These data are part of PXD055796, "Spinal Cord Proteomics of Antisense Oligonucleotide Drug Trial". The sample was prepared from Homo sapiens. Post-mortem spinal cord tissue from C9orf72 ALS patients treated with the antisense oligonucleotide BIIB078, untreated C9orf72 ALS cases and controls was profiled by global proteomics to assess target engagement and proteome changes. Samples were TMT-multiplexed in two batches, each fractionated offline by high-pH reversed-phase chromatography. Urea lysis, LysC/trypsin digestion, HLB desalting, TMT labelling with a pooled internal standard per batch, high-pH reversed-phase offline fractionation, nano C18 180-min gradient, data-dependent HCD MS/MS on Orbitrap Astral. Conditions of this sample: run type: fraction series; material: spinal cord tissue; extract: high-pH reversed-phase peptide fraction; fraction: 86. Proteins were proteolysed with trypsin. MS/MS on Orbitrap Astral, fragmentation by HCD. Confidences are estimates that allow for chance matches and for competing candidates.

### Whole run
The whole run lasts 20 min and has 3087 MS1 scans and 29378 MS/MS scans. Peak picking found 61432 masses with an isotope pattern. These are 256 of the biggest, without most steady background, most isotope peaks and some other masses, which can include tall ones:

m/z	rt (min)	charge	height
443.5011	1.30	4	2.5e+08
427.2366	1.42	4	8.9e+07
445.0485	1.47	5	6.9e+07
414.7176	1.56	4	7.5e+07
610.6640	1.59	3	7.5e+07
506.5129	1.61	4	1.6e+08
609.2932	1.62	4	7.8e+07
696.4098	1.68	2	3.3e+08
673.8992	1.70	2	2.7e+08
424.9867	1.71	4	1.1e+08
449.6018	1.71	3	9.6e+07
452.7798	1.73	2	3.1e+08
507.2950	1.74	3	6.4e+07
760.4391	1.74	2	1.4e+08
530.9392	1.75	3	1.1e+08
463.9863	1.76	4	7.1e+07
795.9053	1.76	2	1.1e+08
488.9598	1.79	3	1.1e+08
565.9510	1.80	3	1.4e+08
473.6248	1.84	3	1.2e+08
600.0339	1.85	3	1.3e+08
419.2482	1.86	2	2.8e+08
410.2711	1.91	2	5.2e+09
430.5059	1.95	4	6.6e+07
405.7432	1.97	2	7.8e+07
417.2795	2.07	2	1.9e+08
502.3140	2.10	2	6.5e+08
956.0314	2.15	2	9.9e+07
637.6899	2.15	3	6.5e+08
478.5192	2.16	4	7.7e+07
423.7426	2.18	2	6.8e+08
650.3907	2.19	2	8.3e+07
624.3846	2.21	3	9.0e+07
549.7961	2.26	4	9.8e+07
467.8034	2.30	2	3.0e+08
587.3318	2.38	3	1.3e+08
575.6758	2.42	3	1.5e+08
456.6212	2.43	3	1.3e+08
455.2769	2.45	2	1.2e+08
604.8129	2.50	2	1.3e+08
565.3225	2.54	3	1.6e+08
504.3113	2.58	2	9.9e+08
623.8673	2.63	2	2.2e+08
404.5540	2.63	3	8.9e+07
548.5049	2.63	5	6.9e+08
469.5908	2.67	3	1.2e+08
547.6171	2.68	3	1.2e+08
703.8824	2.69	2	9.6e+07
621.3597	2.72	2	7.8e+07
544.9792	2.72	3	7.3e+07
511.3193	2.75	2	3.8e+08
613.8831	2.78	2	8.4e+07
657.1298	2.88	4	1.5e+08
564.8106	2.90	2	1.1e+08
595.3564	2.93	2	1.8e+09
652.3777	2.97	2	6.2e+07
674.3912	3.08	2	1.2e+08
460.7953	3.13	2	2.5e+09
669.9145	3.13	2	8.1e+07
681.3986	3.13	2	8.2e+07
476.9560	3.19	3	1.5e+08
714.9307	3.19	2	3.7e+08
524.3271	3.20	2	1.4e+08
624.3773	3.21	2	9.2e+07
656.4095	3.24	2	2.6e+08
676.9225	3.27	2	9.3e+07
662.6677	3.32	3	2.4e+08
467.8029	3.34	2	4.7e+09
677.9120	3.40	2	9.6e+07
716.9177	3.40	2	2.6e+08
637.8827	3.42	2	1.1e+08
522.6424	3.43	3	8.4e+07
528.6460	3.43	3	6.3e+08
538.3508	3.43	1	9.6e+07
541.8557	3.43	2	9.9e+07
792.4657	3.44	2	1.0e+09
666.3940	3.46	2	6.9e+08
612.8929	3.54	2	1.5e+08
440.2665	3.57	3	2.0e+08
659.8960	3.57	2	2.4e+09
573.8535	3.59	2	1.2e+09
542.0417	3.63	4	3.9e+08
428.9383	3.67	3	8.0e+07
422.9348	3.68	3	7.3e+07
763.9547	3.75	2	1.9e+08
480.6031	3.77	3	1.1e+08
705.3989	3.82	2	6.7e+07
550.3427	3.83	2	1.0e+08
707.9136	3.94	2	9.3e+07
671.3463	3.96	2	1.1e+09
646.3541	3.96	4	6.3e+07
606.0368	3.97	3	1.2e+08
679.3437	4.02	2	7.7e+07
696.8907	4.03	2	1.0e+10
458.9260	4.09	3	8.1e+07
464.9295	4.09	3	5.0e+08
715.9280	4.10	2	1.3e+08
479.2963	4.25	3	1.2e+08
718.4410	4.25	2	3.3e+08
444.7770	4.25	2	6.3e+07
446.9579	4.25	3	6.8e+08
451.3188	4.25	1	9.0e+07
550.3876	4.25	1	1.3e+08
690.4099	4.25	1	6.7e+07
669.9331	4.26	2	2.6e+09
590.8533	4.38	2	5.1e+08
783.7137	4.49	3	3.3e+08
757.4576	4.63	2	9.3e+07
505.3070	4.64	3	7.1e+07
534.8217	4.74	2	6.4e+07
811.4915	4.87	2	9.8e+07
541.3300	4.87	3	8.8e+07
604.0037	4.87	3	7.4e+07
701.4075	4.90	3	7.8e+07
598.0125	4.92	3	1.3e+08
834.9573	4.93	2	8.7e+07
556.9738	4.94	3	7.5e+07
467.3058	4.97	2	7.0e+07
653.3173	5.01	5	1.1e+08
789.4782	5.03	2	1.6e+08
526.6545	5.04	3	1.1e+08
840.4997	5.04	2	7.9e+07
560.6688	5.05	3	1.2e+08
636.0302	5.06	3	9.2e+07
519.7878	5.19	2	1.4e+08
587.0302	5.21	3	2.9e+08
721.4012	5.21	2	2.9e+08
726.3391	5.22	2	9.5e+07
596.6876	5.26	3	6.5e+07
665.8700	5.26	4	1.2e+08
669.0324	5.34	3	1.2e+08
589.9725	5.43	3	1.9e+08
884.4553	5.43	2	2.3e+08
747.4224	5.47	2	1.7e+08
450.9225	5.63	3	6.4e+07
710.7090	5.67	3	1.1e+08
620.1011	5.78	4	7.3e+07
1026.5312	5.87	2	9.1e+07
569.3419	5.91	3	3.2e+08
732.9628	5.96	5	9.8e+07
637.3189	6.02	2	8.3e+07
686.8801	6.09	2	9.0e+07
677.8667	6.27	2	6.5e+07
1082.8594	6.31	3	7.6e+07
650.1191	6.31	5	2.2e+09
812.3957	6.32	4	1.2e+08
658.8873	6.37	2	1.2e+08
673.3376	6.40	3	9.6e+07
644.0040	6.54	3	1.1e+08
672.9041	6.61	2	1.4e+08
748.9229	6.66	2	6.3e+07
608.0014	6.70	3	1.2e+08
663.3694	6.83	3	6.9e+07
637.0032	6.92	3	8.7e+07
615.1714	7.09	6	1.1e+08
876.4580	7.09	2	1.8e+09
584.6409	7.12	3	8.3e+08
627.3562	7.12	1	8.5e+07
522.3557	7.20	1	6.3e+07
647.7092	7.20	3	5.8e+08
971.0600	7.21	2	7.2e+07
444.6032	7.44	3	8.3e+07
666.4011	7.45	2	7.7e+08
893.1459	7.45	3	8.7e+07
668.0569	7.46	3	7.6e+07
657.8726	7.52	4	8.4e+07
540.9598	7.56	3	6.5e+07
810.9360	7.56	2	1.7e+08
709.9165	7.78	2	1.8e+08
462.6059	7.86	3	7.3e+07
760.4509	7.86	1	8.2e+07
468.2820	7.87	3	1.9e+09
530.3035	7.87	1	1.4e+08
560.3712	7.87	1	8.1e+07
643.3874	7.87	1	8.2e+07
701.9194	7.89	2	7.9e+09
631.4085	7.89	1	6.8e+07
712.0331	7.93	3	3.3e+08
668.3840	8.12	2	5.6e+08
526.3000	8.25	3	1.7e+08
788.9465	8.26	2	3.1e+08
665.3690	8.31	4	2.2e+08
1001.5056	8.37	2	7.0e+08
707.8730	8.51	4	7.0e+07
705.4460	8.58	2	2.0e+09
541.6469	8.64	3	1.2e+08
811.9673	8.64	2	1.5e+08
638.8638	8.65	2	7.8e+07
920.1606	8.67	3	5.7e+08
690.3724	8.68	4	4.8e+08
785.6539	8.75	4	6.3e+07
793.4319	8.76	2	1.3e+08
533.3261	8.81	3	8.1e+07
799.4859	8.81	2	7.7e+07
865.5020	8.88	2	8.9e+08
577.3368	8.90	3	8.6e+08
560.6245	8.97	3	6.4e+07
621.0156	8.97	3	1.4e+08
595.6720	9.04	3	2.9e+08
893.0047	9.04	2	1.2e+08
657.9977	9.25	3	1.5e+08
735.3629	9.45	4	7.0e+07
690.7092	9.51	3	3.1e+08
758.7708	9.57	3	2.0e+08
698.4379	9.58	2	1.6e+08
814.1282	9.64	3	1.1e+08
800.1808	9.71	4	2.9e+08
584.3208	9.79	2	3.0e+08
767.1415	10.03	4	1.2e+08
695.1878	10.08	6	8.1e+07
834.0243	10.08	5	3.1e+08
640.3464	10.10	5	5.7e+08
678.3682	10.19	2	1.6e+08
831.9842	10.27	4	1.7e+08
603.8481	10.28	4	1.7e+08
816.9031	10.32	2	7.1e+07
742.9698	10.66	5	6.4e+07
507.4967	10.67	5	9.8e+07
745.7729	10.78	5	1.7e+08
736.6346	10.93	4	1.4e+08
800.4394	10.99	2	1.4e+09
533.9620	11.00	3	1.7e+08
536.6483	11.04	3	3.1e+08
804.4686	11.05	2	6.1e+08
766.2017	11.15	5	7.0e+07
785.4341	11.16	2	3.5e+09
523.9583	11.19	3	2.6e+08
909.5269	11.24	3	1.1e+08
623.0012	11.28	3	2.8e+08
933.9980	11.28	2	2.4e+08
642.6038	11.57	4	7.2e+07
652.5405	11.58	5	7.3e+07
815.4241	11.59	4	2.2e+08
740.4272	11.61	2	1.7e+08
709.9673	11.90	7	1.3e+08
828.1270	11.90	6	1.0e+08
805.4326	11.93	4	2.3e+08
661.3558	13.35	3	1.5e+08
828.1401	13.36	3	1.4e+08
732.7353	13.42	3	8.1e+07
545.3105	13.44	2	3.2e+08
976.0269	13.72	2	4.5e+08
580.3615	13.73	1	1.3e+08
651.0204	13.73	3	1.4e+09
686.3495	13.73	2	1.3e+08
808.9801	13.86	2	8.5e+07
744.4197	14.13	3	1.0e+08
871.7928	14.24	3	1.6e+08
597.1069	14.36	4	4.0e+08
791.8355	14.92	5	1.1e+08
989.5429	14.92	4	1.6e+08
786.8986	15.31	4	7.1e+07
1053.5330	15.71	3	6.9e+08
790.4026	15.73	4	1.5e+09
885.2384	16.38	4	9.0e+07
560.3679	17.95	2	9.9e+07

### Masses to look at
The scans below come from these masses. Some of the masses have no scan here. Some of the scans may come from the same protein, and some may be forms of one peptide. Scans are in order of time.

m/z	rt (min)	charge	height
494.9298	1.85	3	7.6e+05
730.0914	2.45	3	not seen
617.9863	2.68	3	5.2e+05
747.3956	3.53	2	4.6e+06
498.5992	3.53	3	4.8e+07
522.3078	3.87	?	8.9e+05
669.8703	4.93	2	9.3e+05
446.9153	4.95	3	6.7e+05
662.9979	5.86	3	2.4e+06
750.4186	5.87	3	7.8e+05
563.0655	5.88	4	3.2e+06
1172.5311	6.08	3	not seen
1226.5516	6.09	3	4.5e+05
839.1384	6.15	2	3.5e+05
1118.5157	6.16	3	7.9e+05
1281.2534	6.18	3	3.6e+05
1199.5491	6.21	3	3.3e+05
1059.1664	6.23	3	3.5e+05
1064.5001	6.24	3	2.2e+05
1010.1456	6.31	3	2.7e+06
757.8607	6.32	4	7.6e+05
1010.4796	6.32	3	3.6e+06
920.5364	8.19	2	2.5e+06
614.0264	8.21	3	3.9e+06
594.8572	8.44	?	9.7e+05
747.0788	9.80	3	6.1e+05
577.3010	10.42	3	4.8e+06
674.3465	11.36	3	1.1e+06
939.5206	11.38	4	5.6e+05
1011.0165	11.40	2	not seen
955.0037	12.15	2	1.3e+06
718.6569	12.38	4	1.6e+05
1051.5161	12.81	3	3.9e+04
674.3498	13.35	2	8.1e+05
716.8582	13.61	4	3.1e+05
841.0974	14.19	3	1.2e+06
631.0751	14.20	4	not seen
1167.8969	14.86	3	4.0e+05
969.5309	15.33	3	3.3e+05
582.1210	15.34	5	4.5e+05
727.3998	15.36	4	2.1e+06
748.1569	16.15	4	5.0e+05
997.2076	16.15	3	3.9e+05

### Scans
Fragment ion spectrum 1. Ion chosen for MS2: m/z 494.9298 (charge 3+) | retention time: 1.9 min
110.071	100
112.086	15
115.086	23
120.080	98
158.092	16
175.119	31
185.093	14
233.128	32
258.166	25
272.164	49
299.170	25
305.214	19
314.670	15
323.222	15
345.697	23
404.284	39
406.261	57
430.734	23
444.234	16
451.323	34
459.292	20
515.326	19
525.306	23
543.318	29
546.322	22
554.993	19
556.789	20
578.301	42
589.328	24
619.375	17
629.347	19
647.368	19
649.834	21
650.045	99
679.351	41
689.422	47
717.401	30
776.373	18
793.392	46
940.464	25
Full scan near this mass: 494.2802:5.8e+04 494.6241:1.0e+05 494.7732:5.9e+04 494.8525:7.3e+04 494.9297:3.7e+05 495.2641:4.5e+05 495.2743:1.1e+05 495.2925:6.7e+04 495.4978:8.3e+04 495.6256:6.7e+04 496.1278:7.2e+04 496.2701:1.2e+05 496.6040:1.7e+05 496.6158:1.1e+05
Matched peaks: 110.071 [Imm-H], 112.086 [Imm-R-NH3], 120.080 [Imm-F], 158.092 [y1-NH3], 175.119 [y1], 272.164 [b2^2], 305.214 [cleaved tag], 345.697 [b3^2], 406.261 [b1], 444.234 [b5-H2O^2], 515.326 [a2], 525.306 [b2-H2O], 543.318 [b2], 578.301 [y5], 679.351 [y6], 776.373 [y7-NH3], 793.392 [y7], 940.464 [y8]
Suggested sequence: [+304.2071]-THFNTAQGFR
Est. probability: 0.99
Protein: 2'-5'-oligoadenylate synthase 1 (OAS1, P00973)

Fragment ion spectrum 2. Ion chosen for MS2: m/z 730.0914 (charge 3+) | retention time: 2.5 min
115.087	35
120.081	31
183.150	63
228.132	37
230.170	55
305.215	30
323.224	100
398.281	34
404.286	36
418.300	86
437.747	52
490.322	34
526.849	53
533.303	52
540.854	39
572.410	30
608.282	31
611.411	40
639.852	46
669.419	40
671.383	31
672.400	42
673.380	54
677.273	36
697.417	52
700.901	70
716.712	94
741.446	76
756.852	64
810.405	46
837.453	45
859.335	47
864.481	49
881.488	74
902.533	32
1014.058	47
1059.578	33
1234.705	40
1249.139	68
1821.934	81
Matched peaks: 305.215 [cleaved tag], 418.300 [b1], 490.322 [b3^2], 540.854 [b4^2], 697.417 [b7^2]
Suggested sequence: [+304.2071]-IK[+304.2071]ETPSEQESK[+304.2071]
Est. probability: 0.90
Protein: Calmin (CLMN, Q96JQ2)

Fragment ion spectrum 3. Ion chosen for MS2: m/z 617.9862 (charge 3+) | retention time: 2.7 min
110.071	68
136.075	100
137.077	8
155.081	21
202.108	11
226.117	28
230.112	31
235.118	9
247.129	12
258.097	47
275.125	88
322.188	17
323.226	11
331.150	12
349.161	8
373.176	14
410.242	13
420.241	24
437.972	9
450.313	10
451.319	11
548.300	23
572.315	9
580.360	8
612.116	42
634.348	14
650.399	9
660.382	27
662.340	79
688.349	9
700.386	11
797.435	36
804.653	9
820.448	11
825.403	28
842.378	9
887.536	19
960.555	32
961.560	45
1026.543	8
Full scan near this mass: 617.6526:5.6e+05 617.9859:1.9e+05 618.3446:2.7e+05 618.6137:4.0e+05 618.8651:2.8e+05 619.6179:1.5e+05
Matched peaks: none
Suggested sequence: unidentified

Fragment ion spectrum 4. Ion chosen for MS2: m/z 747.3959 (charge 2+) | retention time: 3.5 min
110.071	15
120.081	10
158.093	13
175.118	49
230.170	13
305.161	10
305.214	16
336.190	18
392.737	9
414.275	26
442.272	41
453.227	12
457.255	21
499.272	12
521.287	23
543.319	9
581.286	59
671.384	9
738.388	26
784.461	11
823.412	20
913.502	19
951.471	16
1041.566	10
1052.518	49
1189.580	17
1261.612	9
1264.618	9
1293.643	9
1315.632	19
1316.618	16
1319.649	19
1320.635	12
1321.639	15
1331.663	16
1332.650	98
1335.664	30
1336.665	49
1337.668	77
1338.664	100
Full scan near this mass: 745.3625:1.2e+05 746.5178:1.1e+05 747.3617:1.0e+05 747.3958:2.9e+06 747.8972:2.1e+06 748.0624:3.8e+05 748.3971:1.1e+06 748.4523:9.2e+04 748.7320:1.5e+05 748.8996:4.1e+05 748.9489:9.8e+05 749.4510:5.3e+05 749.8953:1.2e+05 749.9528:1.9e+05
Matched peaks: 110.071 [Imm-H], 120.081 [Imm-F], 158.093 [y1-NH3], 175.118 [y1], 305.161 [y2-NH3], 305.214 [cleaved tag], 392.737 [b4^2], 414.275 [a1], 442.272 [b1], 453.227 [y3], 457.255 [b5^2], 521.287 [b6^2], 543.319 [b2], 581.286 [y4], 671.384 [b3], 738.388 [parent-H2O^2], 784.461 [b4], 823.412 [y6], 913.502 [b5], 951.471 [y7], 1041.566 [b6], 1052.518 [y8]
Suggested sequence: [+304.2071]-HTQLEQMFR
Est. probability: 0.99
Protein: Ribosome maturation protein SBDS (SBDS, Q9Y3A5)

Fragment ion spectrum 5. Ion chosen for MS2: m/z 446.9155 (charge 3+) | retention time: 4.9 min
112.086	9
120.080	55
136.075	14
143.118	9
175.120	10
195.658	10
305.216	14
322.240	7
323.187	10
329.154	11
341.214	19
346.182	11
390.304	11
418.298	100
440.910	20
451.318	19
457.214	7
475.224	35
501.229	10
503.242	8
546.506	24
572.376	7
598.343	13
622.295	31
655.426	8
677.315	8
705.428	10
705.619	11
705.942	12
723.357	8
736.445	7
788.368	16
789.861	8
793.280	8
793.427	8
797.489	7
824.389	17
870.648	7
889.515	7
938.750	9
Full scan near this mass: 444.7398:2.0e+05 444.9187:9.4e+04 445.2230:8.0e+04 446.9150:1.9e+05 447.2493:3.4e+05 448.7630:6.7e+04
Matched peaks: 112.086 [Imm-R-NH3], 120.080 [Imm-F], 175.120 [y1], 305.216 [cleaved tag], 329.154 [y3-NH3], 346.182 [y3], 390.304 [a1], 418.298 [b1], 440.910 [parent-H2O^3], 457.214 [y4-H2O], 475.224 [y4], 622.295 [y5], 824.389 [y7]
Suggested sequence: [+304.2071]-IPTTFENGR
Est. probability: 0.99
Protein: Apolipoprotein D (APOD, P05090)

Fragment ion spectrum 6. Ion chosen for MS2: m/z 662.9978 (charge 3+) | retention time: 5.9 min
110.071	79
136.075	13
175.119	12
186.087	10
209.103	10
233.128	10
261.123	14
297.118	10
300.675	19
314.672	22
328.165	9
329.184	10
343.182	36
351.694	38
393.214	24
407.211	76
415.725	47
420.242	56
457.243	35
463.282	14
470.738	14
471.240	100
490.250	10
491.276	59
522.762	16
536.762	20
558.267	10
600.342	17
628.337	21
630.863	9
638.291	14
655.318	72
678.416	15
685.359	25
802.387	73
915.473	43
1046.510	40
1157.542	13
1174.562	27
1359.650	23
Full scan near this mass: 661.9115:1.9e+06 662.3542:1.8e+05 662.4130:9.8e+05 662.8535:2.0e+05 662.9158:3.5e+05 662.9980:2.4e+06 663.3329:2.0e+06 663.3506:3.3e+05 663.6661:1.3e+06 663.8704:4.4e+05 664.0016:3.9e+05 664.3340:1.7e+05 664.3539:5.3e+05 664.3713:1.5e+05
Matched peaks: 110.071 [Imm-H], 136.075 [Imm-Y], 175.119 [y1], 186.087 [internal GQ], 209.103 [internal AH], 233.128 [internal PY-CO], 261.123 [internal PY], 314.672 [b3^2], 328.165 [y5^2], 343.182 [b4^2], 407.211 [b5^2], 420.242 [b1], 463.282 [a2], 471.240 [b6^2], 491.276 [b2], 536.762 [b7^2], 558.267 [y4], 600.342 [a3], 628.337 [b3], 638.291 [y5-NH3], 655.318 [y5], 685.359 [b4], 802.387 [y6], 915.473 [y7], 1046.510 [y8], 1157.542 [y9-NH3], 1174.562 [y9], 1359.650 [y11]
Suggested sequence: [+304.2071]-DAHGQQMIFPYYGR
Est. probability: 0.99
Protein: Neurogenic locus notch homolog protein 1 (NOTCH1, P46531)

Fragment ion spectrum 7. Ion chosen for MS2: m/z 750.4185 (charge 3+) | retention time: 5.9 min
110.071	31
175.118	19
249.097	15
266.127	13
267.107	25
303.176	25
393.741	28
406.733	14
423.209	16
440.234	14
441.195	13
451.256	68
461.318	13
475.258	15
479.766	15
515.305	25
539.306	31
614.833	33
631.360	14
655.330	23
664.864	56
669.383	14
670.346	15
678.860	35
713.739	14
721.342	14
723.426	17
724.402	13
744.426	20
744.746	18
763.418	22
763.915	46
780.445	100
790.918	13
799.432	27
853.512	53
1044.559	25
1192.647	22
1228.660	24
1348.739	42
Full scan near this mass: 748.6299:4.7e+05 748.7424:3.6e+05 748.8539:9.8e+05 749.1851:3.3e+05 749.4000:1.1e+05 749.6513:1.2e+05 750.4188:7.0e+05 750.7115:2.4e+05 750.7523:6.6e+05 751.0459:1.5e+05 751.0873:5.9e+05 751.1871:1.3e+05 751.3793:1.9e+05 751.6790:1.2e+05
Matched peaks: 110.071 [Imm-H], 175.118 [y1], 303.176 [y2], 393.741 [b4^2], 423.209 [y3-NH3], 440.234 [y3], 441.195 [internal PLDD], 451.256 [b5^2], 461.318 [b1], 479.766 [b6^2], 539.306 [y4], 614.833 [b9^2], 670.346 [b10-NH3^2], 678.860 [b10^2], 723.426 [y6], 744.746 [parent-NH3^3], 763.418 [y7-NH3], 763.915 [b12^2], 780.445 [y7], 790.918 [b13-NH3^2], 799.432 [b13^2], 1192.647 [y11], 1228.660 [b9], 1348.739 [y13]
Suggested sequence: [+304.2071]-RPLDDGVGNQLGALVHQR
Est. probability: 0.99
Protein: Far upstream element-binding protein 3 (FUBP3, Q96I24)

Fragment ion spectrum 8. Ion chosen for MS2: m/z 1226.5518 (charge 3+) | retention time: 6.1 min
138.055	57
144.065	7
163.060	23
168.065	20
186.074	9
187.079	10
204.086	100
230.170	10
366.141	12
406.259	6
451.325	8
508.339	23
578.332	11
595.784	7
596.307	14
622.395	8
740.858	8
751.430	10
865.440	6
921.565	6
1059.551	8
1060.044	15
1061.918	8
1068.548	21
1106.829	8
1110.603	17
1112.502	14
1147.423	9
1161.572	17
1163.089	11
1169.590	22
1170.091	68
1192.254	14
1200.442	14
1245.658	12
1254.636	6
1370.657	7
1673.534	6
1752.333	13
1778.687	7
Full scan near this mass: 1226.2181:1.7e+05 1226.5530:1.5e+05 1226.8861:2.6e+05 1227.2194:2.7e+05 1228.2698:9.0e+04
Matched peaks: 138.055 [ox HexNAc fragment], 144.065 [ox HexNAc fragment], 168.065 [ox HexNAc-2H2O], 186.074 [ox HexNAc-H2O], 204.086 [ox HexNAc], 366.141 [ox HexHexNAc], 451.325 [y1], 508.339 [y2], 578.332 [b2], 622.395 [y3], 751.430 [y4], 865.440 [y5-NH3], 1068.548 [Y0^2], 1170.091 [Y1^2], 1245.658 [y8], 1254.636 [b8]
Suggested sequence: [+304.2071]-C[+57.0215]IQAN[+1540.5285]YSLMENGK[+304.2071] picked at isotope +1
Est. probability: 0.90
Protein: Apolipoprotein D (APOD, P05090)

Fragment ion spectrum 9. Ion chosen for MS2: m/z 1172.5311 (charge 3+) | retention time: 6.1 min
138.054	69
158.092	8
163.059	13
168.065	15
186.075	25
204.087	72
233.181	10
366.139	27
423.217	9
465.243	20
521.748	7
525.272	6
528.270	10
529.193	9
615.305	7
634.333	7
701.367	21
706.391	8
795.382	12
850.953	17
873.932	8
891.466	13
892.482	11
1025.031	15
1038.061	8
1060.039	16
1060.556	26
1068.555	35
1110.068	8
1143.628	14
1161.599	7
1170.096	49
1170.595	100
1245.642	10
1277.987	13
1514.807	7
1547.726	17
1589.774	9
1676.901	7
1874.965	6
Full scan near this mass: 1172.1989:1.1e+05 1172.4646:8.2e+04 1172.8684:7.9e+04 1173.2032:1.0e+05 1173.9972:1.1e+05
Matched peaks: 138.054 [ox HexNAc fragment], 168.065 [ox HexNAc-2H2O], 186.075 [ox HexNAc-H2O], 204.087 [ox HexNAc], 366.139 [ox HexHexNAc], 465.243 [b1], 706.391 [b3], 891.466 [b5], 1068.555 [Y0^2], 1170.096 [Y1^2], 1170.595 [Y1^2 13C], 1245.642 [y8]
Suggested sequence: [+304.2071]-C[+57.0215]IQAN[+1378.4757]YSLMENGK[+304.2071] picked at isotope +1
Est. probability: 0.90
Protein: Apolipoprotein D (APOD, P05090)

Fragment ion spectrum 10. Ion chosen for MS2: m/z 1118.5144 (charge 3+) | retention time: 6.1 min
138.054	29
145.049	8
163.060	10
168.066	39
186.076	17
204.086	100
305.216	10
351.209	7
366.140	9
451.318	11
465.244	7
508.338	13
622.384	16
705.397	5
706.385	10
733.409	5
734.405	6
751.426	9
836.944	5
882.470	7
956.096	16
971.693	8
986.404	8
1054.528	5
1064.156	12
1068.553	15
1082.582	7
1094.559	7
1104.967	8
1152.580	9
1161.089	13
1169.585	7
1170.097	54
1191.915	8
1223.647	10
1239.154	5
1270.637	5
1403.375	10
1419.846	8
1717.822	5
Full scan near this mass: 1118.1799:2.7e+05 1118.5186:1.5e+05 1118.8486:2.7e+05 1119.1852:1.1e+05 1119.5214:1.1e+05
Matched peaks: 138.054 [ox HexNAc fragment], 168.066 [ox HexNAc-2H2O], 186.076 [ox HexNAc-H2O], 204.086 [ox HexNAc], 305.216 [cleaved tag], 366.140 [ox HexHexNAc], 451.318 [y1], 465.244 [b1], 508.338 [y2], 622.384 [y3], 706.385 [b3], 733.409 [y4-H2O], 734.405 [y4-NH3], 751.426 [y4], 882.470 [y5], 1054.528 [b6], 1068.553 [Y0^2], 1082.582 [y7], 1170.097 [Y1^2]
Suggested sequence: [+304.2071]-C[+57.0215]IQAN[+1216.4229]YSLMENGK[+304.2071] picked at isotope +1
Est. probability: 0.90
Protein: Apolipoprotein D (APOD, P05090)

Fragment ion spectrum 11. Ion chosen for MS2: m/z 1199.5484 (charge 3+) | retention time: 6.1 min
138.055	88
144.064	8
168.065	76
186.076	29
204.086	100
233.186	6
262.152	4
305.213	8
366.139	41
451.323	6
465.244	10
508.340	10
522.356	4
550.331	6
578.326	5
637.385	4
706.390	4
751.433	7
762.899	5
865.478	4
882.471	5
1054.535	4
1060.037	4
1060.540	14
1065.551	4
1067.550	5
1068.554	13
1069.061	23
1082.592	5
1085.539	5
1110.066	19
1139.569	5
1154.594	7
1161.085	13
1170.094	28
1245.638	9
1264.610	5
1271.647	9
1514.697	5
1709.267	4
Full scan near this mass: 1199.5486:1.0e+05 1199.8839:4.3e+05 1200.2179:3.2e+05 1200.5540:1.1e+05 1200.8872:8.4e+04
Matched peaks: 138.055 [ox HexNAc fragment], 144.064 [ox HexNAc fragment], 168.065 [ox HexNAc-2H2O], 186.076 [ox HexNAc-H2O], 204.086 [ox HexNAc], 305.213 [cleaved tag], 366.139 [ox HexHexNAc], 451.323 [y1], 465.244 [b1], 508.340 [y2], 550.331 [a2], 578.326 [b2], 706.390 [b3], 751.433 [y4], 882.471 [y5], 1054.535 [b6], 1065.551 [y7-NH3], 1068.554 [Y0^2], 1069.061 [Y0^2 13C], 1082.592 [y7], 1170.094 [Y1^2], 1245.638 [y8], 1271.647 [Y2^2], 1514.697 [Y5^2]
Suggested sequence: [+304.2071]-C[+57.0215]IQAN[+1460.5288]YSLMENGK[+304.2071]
Est. probability: 0.90
Protein: Apolipoprotein D (APOD, P05090)

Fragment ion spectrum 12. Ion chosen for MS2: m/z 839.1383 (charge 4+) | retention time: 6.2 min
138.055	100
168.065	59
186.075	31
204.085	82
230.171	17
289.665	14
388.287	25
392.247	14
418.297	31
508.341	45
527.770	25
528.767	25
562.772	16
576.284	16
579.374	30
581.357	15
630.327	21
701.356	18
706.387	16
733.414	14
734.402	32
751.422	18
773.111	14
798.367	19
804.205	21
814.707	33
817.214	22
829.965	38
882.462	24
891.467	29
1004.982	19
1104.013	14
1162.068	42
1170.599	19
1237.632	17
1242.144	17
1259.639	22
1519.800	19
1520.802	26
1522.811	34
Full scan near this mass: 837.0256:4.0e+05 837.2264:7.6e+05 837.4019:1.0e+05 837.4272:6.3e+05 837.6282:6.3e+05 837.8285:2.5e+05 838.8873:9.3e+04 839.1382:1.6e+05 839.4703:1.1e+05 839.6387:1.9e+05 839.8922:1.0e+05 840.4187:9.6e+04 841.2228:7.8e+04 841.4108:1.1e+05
Matched peaks: none
Suggested sequence: none found

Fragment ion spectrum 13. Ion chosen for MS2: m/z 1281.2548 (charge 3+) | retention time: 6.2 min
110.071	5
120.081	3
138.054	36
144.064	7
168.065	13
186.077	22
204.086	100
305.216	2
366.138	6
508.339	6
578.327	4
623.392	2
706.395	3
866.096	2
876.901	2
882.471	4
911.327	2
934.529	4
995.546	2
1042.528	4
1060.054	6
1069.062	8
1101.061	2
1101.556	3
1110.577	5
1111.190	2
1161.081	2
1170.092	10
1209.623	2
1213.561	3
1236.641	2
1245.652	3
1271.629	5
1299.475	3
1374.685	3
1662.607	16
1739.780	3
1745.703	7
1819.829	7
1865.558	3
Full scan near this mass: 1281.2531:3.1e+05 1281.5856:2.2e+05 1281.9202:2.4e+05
Matched peaks: 138.054 [ox HexNAc fragment], 144.064 [ox HexNAc fragment], 168.065 [ox HexNAc-2H2O], 186.077 [ox HexNAc-H2O], 204.086 [ox HexNAc], 305.216 [cleaved tag], 366.138 [ox HexHexNAc], 508.339 [y2], 578.327 [b2], 706.395 [b3], 882.471 [y5], 995.546 [y6], 1170.092 [Y1^2], 1236.641 [b8-H2O], 1245.652 [y8], 1271.629 [Y2^2]
Suggested sequence: [+304.2071]-C[+57.0215]IQAN[+1704.6347]YSLMENGK[+304.2071] picked at isotope +1
Est. probability: 0.90
Protein: Apolipoprotein D (APOD, P05090)

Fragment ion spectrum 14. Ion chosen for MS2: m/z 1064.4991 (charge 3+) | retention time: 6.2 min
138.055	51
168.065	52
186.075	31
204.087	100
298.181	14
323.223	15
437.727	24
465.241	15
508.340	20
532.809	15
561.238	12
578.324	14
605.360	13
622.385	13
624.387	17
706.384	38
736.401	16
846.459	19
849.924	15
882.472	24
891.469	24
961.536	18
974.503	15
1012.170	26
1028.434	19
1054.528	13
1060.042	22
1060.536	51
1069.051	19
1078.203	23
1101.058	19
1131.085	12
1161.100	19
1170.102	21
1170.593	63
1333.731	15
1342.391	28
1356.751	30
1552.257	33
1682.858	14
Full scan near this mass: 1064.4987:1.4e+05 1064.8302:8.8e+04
Matched peaks: none
Suggested sequence: unassigned

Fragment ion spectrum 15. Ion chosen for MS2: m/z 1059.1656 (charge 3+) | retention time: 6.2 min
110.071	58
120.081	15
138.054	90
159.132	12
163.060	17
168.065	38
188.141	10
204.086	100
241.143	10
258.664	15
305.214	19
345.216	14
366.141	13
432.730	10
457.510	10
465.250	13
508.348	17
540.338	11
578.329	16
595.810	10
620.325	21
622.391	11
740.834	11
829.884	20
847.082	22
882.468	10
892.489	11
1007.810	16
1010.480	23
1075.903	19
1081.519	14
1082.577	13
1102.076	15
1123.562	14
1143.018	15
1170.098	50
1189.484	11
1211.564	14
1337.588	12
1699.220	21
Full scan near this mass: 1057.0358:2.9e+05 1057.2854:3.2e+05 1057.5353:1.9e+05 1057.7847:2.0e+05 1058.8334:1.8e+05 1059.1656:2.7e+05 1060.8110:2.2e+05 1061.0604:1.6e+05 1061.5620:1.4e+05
Matched peaks: none
Suggested sequence: no confident match

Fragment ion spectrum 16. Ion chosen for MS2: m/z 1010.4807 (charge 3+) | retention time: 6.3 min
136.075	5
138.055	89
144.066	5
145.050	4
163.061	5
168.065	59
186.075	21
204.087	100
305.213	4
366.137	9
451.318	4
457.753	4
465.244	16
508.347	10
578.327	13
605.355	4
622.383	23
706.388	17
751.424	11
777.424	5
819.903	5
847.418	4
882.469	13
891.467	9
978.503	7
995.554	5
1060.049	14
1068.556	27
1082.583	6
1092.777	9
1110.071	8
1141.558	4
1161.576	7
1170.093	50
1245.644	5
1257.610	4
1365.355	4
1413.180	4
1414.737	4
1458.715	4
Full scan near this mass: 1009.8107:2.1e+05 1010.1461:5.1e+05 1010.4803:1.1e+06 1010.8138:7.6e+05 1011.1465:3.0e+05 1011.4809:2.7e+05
Matched peaks: 136.075 [Imm-Y], 138.055 [ox HexNAc fragment], 144.066 [ox HexNAc fragment], 168.065 [ox HexNAc-2H2O], 186.075 [ox HexNAc-H2O], 204.087 [ox HexNAc], 305.213 [cleaved tag], 366.137 [ox HexHexNAc], 451.318 [y1], 465.244 [b1], 508.347 [y2], 578.327 [b2], 605.355 [y3-NH3], 622.383 [y3], 706.388 [b3], 751.424 [y4], 777.424 [b4], 882.469 [y5], 891.467 [b5], 995.554 [y6], 1068.556 [Y0^2], 1082.583 [y7], 1141.558 [b7], 1170.093 [Y1^2], 1245.644 [y8]
Suggested sequence: [+304.2071]-C[+57.0215]IQAN[+892.3172]YSLMENGK[+304.2071] picked at isotope +1
Est. probability: 0.90
Protein: Apolipoprotein D (APOD, P05090)

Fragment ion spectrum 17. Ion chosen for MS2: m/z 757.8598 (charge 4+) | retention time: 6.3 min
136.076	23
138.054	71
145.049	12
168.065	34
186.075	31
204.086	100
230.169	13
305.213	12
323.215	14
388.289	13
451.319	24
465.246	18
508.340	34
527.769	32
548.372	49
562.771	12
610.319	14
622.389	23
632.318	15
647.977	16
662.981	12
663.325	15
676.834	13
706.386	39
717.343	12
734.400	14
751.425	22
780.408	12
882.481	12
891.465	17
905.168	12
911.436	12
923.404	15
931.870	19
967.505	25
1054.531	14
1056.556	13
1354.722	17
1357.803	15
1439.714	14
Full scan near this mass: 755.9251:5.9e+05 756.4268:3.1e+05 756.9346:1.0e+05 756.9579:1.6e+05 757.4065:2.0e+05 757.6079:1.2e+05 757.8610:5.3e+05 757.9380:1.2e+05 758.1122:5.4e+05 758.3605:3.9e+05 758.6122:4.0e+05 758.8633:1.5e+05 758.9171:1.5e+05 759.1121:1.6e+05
Matched peaks: 136.076 [Imm-Y], 138.054 [ox HexNAc fragment], 168.065 [ox HexNAc-2H2O], 186.075 [ox HexNAc-H2O], 204.086 [ox HexNAc], 305.213 [cleaved tag], 451.319 [y1], 465.246 [b1], 508.340 [y2], 622.389 [y3], 676.834 [Y3^4], 706.386 [b3], 717.343 [Y4^4], 734.400 [y4-NH3], 751.425 [y4], 780.408 [Y1^3], 891.465 [b5], 1054.531 [b6]
Suggested sequence: [+304.2071]-C[+57.0215]IQAN[+892.3172]YSLMENGK[+304.2071]
Est. probability: 0.90
Protein: Apolipoprotein D (APOD, P05090)

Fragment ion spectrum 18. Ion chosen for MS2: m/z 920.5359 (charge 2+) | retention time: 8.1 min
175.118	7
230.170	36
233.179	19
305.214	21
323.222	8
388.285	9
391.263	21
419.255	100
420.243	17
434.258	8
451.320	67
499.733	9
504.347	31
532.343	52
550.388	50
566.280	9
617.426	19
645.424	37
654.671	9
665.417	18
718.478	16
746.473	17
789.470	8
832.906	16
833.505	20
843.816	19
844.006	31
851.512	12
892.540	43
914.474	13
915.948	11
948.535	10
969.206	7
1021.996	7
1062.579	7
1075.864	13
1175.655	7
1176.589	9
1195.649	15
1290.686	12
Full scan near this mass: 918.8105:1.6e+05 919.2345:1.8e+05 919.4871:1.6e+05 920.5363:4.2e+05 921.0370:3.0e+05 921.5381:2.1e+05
Matched peaks: 305.214 [cleaved tag], 391.263 [a1], 419.255 [b1], 451.320 [y1], 504.347 [a2], 532.343 [b2], 550.388 [y2], 617.426 [a3], 645.424 [b3], 665.417 [y3], 718.478 [a4], 746.473 [b4], 833.505 [b5], 892.540 [y5], 948.535 [b6], 1062.579 [b7], 1175.655 [b8], 1195.649 [y8], 1290.686 [b9]
Suggested sequence: [+304.2071]-NILTSN[+0.9840]NIDVK[+304.2071]
Est. probability: 0.99
Protein: Apolipoprotein D (APOD, P05090)

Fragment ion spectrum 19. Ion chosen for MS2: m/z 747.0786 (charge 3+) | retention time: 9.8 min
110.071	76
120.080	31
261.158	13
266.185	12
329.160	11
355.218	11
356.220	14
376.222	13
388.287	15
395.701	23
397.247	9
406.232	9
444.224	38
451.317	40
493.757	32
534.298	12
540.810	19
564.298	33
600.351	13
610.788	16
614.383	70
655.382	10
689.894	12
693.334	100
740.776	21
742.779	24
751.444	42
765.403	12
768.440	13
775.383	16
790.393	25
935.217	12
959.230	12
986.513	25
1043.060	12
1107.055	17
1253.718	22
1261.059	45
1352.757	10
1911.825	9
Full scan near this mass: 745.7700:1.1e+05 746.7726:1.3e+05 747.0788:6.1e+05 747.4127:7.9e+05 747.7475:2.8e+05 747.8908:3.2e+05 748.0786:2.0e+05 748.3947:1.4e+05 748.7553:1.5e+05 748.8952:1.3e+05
Matched peaks: 110.071 [Imm-H], 120.080 [Imm-F], 261.158 [internal FL], 356.220 [internal LEI], 376.222 [y3^2], 451.317 [y1], 564.298 [b3], 614.383 [y2], 693.334 [b4], 751.444 [y3], 790.393 [b5], 986.513 [b7], 1253.718 [y7]
Suggested sequence: [+304.2071]-GSDEPPVFLEIHYK[+304.2071]
Est. probability: 0.99
Protein: Cytosol aminopeptidase (LAP3, P28838)

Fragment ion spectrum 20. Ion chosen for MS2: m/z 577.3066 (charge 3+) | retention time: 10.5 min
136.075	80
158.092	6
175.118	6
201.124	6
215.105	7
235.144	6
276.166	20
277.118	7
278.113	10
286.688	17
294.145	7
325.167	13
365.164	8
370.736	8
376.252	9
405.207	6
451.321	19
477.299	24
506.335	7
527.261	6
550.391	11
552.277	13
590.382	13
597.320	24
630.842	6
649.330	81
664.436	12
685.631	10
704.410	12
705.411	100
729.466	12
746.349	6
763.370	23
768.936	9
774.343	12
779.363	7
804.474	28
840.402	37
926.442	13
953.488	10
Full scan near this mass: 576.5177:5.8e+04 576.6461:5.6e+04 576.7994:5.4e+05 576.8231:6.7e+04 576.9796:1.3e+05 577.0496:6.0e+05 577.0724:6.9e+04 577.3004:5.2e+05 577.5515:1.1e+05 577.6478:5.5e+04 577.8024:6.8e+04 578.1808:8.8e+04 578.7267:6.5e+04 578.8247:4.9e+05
Matched peaks: 136.075 [Imm-Y], 158.092 [y1-NH3], 175.118 [y1], 276.166 [y2], 277.118 [internal FE], 278.113 [internal YN], 325.167 [y5^2], 376.252 [b1], 405.207 [y3], 477.299 [b2], 552.277 [y4], 590.382 [b3], 649.330 [y5], 705.411 [b4], 746.349 [y6-NH3], 763.370 [y6], 804.474 [b5], 926.442 [y7]
Suggested sequence: [+304.2071]-ATLDVYNPFETR
Est. probability: 0.99
Protein: Secretory carrier-associated membrane protein 3 (SCAMP3, O14828)

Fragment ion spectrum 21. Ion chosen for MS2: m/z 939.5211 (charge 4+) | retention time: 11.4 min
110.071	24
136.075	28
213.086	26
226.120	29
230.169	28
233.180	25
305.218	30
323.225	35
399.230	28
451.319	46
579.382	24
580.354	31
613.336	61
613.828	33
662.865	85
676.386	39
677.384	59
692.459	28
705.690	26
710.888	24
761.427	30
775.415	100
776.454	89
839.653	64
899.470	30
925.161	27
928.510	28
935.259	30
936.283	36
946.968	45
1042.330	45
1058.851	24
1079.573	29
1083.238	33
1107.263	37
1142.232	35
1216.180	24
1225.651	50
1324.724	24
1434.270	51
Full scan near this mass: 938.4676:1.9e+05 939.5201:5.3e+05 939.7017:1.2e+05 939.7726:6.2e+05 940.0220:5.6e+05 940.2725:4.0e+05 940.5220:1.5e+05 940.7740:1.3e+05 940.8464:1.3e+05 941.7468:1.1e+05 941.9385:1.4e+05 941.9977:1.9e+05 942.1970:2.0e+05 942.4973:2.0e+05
Matched peaks: 451.319 [y1], 579.382 [y3], 613.336 [b5^2], 662.865 [b6^2], 692.459 [y4], 775.415 [b8^2], 899.470 [b10^2], 935.259 [parent-NH3^4], 1083.238 [b21^3], 1216.180 [y17^2], 1225.651 [b5], 1324.724 [b6]
Suggested sequence: [+304.2071]-EK[+304.2071]EDDVPQFTSAGENFDK[+304.2071]LLAGK[+304.2071]
Est. probability: 0.90
Protein: Cytosol aminopeptidase (LAP3, P28838)

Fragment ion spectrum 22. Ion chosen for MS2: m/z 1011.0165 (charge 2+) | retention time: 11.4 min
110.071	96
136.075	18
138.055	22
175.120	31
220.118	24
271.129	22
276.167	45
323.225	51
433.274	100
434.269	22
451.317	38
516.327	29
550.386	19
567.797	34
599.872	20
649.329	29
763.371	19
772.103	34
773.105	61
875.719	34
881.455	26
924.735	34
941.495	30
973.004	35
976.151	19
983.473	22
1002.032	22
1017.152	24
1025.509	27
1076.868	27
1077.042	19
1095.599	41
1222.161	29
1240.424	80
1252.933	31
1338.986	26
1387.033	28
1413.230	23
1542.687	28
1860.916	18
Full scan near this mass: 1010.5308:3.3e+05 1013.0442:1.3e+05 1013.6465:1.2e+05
Relative to scan 20, the neutral mass is about 291.12 Da heavier. Shared peaks include scan 20's y1, y2, y5 and y6. Moved by the same mass: scan 20's b5 to 1095.599 (b7 here).
Matched peaks: 136.075 [Imm-Y], 175.120 [y1], 276.167 [y2], 433.274 [b1], 649.329 [y5], 763.371 [y6], 1025.509 [y8], 1095.599 [b7]
Suggested sequence: [+304.2071]-QYATLDVYNPFETR
Est. probability: 0.99
Protein: Secretory carrier-associated membrane protein 3 (SCAMP3, O14828)

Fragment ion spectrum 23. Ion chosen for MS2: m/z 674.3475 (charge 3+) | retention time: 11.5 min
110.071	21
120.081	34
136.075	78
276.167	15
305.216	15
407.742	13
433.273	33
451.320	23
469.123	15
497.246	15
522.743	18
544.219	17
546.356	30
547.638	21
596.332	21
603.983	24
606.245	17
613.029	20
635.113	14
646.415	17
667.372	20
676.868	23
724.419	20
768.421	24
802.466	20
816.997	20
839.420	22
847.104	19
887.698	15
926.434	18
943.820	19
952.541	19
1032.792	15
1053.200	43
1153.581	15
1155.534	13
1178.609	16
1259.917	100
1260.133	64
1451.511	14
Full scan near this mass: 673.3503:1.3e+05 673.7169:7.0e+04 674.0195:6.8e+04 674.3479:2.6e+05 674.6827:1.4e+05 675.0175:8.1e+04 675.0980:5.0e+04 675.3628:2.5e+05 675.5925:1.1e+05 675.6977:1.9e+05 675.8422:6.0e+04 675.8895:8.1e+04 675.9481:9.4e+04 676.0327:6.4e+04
Against scan 20, the neutral mass is about 291.12 Da heavier. The peaks in common include that scan's y2 and y7. Shifted by that mass: that scan's b1 to 667.372 (b3 here), b2 to 768.421 (b4 here).
Matched peaks: 120.081 [Imm-F], 136.075 [Imm-Y], 276.167 [y2], 305.216 [cleaved tag], 433.273 [b1], 596.332 [b2], 667.372 [b3], 768.421 [b4], 926.434 [y7]
Suggested sequence: [+304.2071]-QYATLDVYNPFETR
Est. probability: 0.90
Protein: Secretory carrier-associated membrane protein 3 (SCAMP3, O14828)

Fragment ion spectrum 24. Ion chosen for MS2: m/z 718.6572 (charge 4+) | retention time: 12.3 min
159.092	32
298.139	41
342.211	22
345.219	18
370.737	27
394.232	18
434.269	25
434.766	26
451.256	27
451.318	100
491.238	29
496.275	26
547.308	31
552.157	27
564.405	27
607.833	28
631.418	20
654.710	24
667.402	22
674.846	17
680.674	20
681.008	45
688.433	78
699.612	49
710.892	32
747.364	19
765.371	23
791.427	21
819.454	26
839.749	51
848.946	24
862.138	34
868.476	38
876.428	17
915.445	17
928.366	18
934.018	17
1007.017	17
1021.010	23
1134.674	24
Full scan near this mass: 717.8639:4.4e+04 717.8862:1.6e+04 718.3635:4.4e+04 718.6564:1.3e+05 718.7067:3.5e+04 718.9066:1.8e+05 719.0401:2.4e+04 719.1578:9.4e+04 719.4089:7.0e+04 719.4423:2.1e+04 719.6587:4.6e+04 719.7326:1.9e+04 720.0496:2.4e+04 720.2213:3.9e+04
Matched peaks: 298.139 [internal PEA], 451.318 [y1], 496.275 [internal PEAVV], 564.405 [y2], 631.418 [b3], 688.433 [b4], 1134.674 [y7]
Suggested sequence: [+304.2071]-VLNGPEGDGVPEAVVTLNNQIK[+304.2071]
Est. probability: 0.60
Protein: BOS complex subunit NOMO1 (NOMO1, Q15155) (or a close relative), if the peptide is right

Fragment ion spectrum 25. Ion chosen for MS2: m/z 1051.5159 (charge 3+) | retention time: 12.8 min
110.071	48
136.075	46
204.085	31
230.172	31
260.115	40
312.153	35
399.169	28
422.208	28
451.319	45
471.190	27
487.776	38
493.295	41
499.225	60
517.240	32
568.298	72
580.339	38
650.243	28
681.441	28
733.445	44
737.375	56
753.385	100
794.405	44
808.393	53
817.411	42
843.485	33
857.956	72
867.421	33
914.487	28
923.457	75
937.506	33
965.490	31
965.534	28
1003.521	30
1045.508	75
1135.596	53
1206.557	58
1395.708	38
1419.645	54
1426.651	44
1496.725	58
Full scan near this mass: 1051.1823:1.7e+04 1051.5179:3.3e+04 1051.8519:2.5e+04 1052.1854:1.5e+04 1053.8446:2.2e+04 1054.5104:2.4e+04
Matched peaks: 110.071 [Imm-H], 136.075 [Imm-Y], 451.319 [y1], 493.295 [a2], 499.225 [internal TPYH], 733.445 [b4], 808.393 [b11-H2O^2], 817.411 [b11^2], 843.485 [y5], 857.956 [b12-H2O^2], 1045.508 [parent-NH3^3], 1135.596 [b7], 1395.708 [b9], 1419.645 [y9]
Suggested sequence: [+304.2071]-DTLVWDTPYHTVWDC[+57.0215]DFSTGK[+304.2071] picked at isotope +1
Est. probability: 0.85
Protein: Acetyl-coenzyme A synthetase 2-like, mitochondrial (ACSS1, Q9NUB1)

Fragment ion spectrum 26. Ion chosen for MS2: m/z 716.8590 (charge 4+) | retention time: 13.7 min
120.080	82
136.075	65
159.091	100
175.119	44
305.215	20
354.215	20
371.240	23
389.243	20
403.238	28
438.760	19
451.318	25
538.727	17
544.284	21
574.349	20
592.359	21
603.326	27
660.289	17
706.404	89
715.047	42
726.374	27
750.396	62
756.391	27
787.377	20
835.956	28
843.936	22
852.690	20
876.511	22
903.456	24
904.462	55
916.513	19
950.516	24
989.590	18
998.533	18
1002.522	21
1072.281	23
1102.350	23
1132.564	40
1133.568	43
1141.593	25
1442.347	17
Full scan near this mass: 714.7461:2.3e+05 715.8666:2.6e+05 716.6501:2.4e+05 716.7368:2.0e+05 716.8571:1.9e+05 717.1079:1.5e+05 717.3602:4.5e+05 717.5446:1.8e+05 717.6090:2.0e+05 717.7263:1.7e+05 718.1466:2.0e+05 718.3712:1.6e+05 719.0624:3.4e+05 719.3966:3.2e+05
Matched peaks: 120.080 [Imm-F], 136.075 [Imm-Y], 175.119 [y1], 305.215 [cleaved tag], 354.215 [y3-NH3], 371.240 [y3], 574.349 [b3-H2O], 592.359 [b3], 603.326 [y5], 706.404 [b4], 750.396 [y6], 876.511 [b6], 950.516 [y8], 989.590 [b7]
Suggested sequence: [+304.2071]-SISNVALADEGEYTC[+57.0215]SIFTMPVR
Est. probability: 0.90
Protein: Cell adhesion molecule 3 (CADM3, Q8N126)

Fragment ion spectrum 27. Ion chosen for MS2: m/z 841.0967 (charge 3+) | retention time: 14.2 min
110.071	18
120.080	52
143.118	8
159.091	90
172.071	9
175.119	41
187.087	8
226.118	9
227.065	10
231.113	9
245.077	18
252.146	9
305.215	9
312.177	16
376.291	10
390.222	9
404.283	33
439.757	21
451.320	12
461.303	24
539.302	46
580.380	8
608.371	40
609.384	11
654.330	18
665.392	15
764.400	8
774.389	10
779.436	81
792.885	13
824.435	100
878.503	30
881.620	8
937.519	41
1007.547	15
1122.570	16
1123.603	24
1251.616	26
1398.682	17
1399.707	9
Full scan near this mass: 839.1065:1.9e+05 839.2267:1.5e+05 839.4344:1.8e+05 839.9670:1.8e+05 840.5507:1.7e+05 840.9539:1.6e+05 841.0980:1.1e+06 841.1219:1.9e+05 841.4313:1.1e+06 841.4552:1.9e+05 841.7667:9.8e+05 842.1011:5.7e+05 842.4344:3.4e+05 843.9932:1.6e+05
Matched peaks: 110.071 [Imm-H], 120.080 [Imm-F], 159.091 [Imm-W], 172.071 [internal GN], 175.119 [y1], 227.065 [internal ED-H2O], 245.077 [internal ED], 305.215 [cleaved tag], 312.177 [y2], 376.291 [a1], 404.283 [b1], 461.303 [b2], 539.302 [y4], 580.380 [a3], 608.371 [b3], 654.330 [y5], 665.392 [b4], 779.436 [b5], 824.435 [y7], 878.503 [b6], 937.519 [y8], 1007.547 [b7], 1122.570 [b8], 1123.603 [y9], 1251.616 [b9], 1398.682 [b10], 1399.707 [y11]
Suggested sequence: [+304.2071]-VGFGNVEDEFWLGLDNIHR
Est. probability: 0.99
Protein: Tenascin-R (TNR, Q92752)

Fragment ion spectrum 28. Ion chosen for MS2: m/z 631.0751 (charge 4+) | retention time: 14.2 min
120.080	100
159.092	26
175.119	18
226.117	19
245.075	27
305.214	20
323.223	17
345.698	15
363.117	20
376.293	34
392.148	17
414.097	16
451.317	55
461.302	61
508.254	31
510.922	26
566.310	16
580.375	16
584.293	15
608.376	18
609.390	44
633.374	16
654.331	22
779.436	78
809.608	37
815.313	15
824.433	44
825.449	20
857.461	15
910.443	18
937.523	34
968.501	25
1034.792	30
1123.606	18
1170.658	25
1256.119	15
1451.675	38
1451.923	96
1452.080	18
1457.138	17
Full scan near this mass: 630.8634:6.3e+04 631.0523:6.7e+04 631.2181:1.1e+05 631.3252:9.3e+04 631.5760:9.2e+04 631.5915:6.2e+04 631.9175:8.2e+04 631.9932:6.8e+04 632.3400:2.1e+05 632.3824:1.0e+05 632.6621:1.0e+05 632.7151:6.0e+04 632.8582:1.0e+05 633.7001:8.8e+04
The same neutral mass as scan 27, in a different charge state and at about the same time. Recurring here: scan 27's b2, b3, b5, y1, y5, y7, y8 and y9.
Matched peaks: 120.080 [Imm-F], 159.092 [Imm-W], 175.119 [y1], 305.214 [cleaved tag], 376.293 [a1], 392.148 [internal DEF], 461.302 [b2], 580.375 [a3], 608.376 [b3], 654.331 [y5], 779.436 [b5], 824.433 [y7], 937.523 [y8], 1123.606 [y9]
Suggested sequence: [+304.2071]-VGFGNVEDEFWLGLDNIHR
Est. probability: 0.90
Protein: Tenascin-R (TNR, Q92752)

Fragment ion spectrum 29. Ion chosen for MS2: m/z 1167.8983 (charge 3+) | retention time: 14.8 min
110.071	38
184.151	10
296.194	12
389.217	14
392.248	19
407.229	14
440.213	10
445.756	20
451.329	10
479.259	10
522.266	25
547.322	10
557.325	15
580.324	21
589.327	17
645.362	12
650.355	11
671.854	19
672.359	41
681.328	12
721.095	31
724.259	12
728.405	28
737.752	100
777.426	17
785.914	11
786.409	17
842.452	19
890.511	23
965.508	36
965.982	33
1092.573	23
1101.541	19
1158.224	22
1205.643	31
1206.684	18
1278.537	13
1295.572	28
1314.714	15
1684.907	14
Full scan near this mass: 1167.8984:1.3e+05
Matched peaks: 110.071 [Imm-H], 479.259 [internal DIHI], 522.266 [y4], 650.355 [a3], 671.854 [b9^2], 672.359 [b9^2 13C], 728.405 [b10^2], 777.426 [b4], 785.914 [b11^2], 786.409 [b11^2 13C], 842.452 [b12^2], 890.511 [b5], 965.508 [b14^2], 1092.573 [b7], 1205.643 [b8], 1278.537 [y11-NH3], 1295.572 [y11]
Suggested sequence: [+304.2071]-NC[+57.0215]VVLSDIHIDIMDYIQPATC[+57.0215]TDAEFR picked at isotope +1
Est. probability: 0.90
Protein: Coatomer subunit beta (COPB1, P53618)

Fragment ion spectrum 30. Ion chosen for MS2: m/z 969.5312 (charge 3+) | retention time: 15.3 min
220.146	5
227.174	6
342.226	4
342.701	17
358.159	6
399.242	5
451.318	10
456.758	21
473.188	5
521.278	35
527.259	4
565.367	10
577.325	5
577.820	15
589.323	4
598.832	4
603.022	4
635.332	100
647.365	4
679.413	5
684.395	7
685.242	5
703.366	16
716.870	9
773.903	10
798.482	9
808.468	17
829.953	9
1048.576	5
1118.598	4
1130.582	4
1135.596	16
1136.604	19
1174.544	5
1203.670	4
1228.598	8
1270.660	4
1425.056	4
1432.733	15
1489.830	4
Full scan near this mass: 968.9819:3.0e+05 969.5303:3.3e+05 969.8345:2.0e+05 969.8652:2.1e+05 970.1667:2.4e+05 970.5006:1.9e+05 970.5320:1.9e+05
Matched peaks: 227.174 [internal LI], 342.701 [b3^2], 358.159 [internal IDE], 399.242 [b4^2], 451.318 [y1], 456.758 [b5^2], 473.188 [internal DELD], 521.278 [b6^2], 565.367 [y2], 577.820 [b7^2], 635.332 [b8^2], 684.395 [b3], 716.870 [b9^2], 808.468 [y4], 829.953 [b11^2], 1135.596 [y7], 1136.604 [y7 13C], 1432.733 [b9]
Suggested sequence: [+304.2071]-EHLIDELDYILLPTEGWNK[+304.2071]
Est. probability: 0.99
Protein: Ubiquitin carboxyl-terminal hydrolase 15 (USP15, Q9Y4E8)

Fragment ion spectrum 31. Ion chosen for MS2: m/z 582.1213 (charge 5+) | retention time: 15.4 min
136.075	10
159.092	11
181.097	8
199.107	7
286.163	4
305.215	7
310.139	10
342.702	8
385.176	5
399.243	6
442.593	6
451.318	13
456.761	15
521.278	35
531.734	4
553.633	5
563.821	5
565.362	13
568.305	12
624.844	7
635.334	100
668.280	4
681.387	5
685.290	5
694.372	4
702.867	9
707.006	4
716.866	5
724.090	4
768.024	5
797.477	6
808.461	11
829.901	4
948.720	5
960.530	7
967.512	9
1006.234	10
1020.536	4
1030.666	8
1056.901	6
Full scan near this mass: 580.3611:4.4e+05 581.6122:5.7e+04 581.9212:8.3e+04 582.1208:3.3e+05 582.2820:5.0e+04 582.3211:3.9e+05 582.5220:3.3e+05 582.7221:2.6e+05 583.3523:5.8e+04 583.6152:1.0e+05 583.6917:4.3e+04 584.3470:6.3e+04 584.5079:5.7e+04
Same neutral mass as scan 30, in a different charge state and at about the same time. Shared peaks include that scan's b4^2, b5^2, b6^2, b8^2, b9^2, y1, y2 and y4.
Matched peaks: 136.075 [Imm-Y], 159.092 [Imm-W], 181.097 [internal PT-H2O], 199.107 [internal PT], 286.163 [b2^2], 305.215 [cleaved tag], 342.702 [b3^2], 399.243 [b4^2], 451.318 [y1], 456.761 [b5^2], 521.278 [b6^2], 565.362 [y2], 568.305 [y7^2], 624.844 [y8^2], 635.334 [b8^2], 681.387 [y9^2], 685.290 [internal PTEGWN], 716.866 [b9^2], 797.477 [b4], 808.461 [y4], 1020.536 [y6-H2O]
Suggested sequence: [+304.2071]-EHLIDELDYILLPTEGWNK[+304.2071]
Est. probability: 0.99
Protein: Ubiquitin carboxyl-terminal hydrolase 15 (USP15, Q9Y4E8)

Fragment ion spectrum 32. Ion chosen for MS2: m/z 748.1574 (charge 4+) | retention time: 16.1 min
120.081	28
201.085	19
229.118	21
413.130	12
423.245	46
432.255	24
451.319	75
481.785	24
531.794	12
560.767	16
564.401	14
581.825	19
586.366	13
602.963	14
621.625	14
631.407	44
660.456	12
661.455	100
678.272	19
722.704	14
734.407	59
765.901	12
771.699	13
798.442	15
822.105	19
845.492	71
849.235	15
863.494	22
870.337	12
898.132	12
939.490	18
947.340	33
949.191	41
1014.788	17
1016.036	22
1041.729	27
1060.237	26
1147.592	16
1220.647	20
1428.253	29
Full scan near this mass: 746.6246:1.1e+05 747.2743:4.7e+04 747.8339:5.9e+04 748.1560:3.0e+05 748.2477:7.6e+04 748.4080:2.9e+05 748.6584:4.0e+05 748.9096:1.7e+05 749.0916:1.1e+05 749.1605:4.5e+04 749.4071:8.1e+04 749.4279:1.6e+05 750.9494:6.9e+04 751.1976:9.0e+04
Matched peaks: 120.081 [Imm-F], 451.319 [y1], 564.401 [y2], 631.407 [b3], 661.455 [y3], 863.494 [b5]
Suggested sequence: [+304.2071]-VNLMTVEALEEGDYFEAIPLK[+304.2071]
Est. probability: 0.90
Protein: Calmin (CLMN, Q96JQ2)

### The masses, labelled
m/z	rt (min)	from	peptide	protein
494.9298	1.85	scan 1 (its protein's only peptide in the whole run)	[+304.2071]-THFNTAQGFR	OAS1 (rests on one peptide)
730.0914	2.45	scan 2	[+304.2071]-IK[+304.2071]ETPSEQESK[+304.2071]	CLMN
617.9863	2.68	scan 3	unknown	-
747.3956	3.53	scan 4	[+304.2071]-HTQLEQMFR	SBDS
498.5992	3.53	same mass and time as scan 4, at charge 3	[+304.2071]-HTQLEQMFR	SBDS
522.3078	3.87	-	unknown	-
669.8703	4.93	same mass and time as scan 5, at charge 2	[+304.2071]-IPTTFENGR	APOD
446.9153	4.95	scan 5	[+304.2071]-IPTTFENGR	APOD
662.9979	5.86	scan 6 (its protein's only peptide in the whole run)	[+304.2071]-DAHGQQMIFPYYGR	NOTCH1 (rests on one peptide)
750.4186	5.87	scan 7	[+304.2071]-RPLDDGVGNQLGALVHQR	FUBP3
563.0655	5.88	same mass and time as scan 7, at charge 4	[+304.2071]-RPLDDGVGNQLGALVHQR	FUBP3
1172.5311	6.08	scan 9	[+304.2071]-C[+57.0215]IQAN[+1378.4757]YSLMENGK[+304.2071] picked at isotope +1	APOD
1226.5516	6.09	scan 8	[+304.2071]-C[+57.0215]IQAN[+1540.5285]YSLMENGK[+304.2071] picked at isotope +1	APOD
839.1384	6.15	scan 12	unknown	-
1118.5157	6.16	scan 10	[+304.2071]-C[+57.0215]IQAN[+1216.4229]YSLMENGK[+304.2071] picked at isotope +1	APOD
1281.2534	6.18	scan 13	[+304.2071]-C[+57.0215]IQAN[+1704.6347]YSLMENGK[+304.2071] picked at isotope +1	APOD
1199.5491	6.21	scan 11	[+304.2071]-C[+57.0215]IQAN[+1460.5288]YSLMENGK[+304.2071]	APOD
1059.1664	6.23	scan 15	unknown	-
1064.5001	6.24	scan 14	unknown	-
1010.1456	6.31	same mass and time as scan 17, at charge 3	[+304.2071]-C[+57.0215]IQAN[+892.3172]YSLMENGK[+304.2071]	APOD
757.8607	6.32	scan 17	[+304.2071]-C[+57.0215]IQAN[+892.3172]YSLMENGK[+304.2071]	APOD
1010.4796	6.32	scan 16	[+304.2071]-C[+57.0215]IQAN[+892.3172]YSLMENGK[+304.2071] picked at isotope +1	APOD
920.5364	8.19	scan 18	[+304.2071]-NILTSN[+0.9840]NIDVK[+304.2071]	APOD
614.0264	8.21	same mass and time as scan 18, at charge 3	[+304.2071]-NILTSN[+0.9840]NIDVK[+304.2071]	APOD
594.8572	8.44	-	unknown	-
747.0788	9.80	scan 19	[+304.2071]-GSDEPPVFLEIHYK[+304.2071]	LAP3
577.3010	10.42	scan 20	[+304.2071]-ATLDVYNPFETR	SCAMP3
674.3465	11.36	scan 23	[+304.2071]-QYATLDVYNPFETR	SCAMP3
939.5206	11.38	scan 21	[+304.2071]-EK[+304.2071]EDDVPQFTSAGENFDK[+304.2071]LLAGK[+304.2071]	LAP3
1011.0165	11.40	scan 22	[+304.2071]-QYATLDVYNPFETR	SCAMP3
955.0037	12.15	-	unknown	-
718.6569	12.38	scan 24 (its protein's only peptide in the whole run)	[+304.2071]-VLNGPEGDGVPEAVVTLNNQIK[+304.2071] (uncertain)	NOMO1 (or a close relative), if the peptide is right (rests on one peptide)
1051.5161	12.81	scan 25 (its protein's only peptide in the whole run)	[+304.2071]-DTLVWDTPYHTVWDC[+57.0215]DFSTGK[+304.2071] picked at isotope +1	ACSS1 (rests on one peptide)
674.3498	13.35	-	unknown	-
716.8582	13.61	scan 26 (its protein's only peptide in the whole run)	[+304.2071]-SISNVALADEGEYTC[+57.0215]SIFTMPVR	CADM3 (rests on one peptide)
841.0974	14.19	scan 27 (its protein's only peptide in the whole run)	[+304.2071]-VGFGNVEDEFWLGLDNIHR	TNR (rests on one peptide)
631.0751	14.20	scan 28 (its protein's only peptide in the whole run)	[+304.2071]-VGFGNVEDEFWLGLDNIHR	TNR (rests on one peptide)
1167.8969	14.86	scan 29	[+304.2071]-NC[+57.0215]VVLSDIHIDIMDYIQPATC[+57.0215]TDAEFR picked at isotope +1	COPB1
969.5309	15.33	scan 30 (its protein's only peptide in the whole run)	[+304.2071]-EHLIDELDYILLPTEGWNK[+304.2071]	USP15 (rests on one peptide)
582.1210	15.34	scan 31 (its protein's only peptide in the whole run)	[+304.2071]-EHLIDELDYILLPTEGWNK[+304.2071]	USP15 (rests on one peptide)
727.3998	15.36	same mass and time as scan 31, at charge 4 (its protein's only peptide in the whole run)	[+304.2071]-EHLIDELDYILLPTEGWNK[+304.2071]	USP15 (rests on one peptide)
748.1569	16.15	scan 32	[+304.2071]-VNLMTVEALEEGDYFEAIPLK[+304.2071]	CLMN
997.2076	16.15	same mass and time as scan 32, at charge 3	[+304.2071]-VNLMTVEALEEGDYFEAIPLK[+304.2071]	CLMN

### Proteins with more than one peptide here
- Scans 2 and 32: 2 peptides of Calmin (CLMN, Q96JQ2). These scans cover residues 314-324 and 542-562 of its 1002 residues.
- Scans 5, 8, 9, 10, 11, 13, 16, 17 and 18: 3 peptides of Apolipoprotein D (APOD, P05090). These scans cover residues 52-73 and 165-175 of its 189 residues.
- Scans 19 and 21: 2 peptides of Cytosol aminopeptidase (LAP3, P28838). These scans cover residues 44-66 and 254-267 of its 519 residues.
- Scans 20, 22 and 23: 2 peptides of Secretory carrier-associated membrane protein 3 (SCAMP3, O14828). These scans cover residues 34-47 of its 347 residues.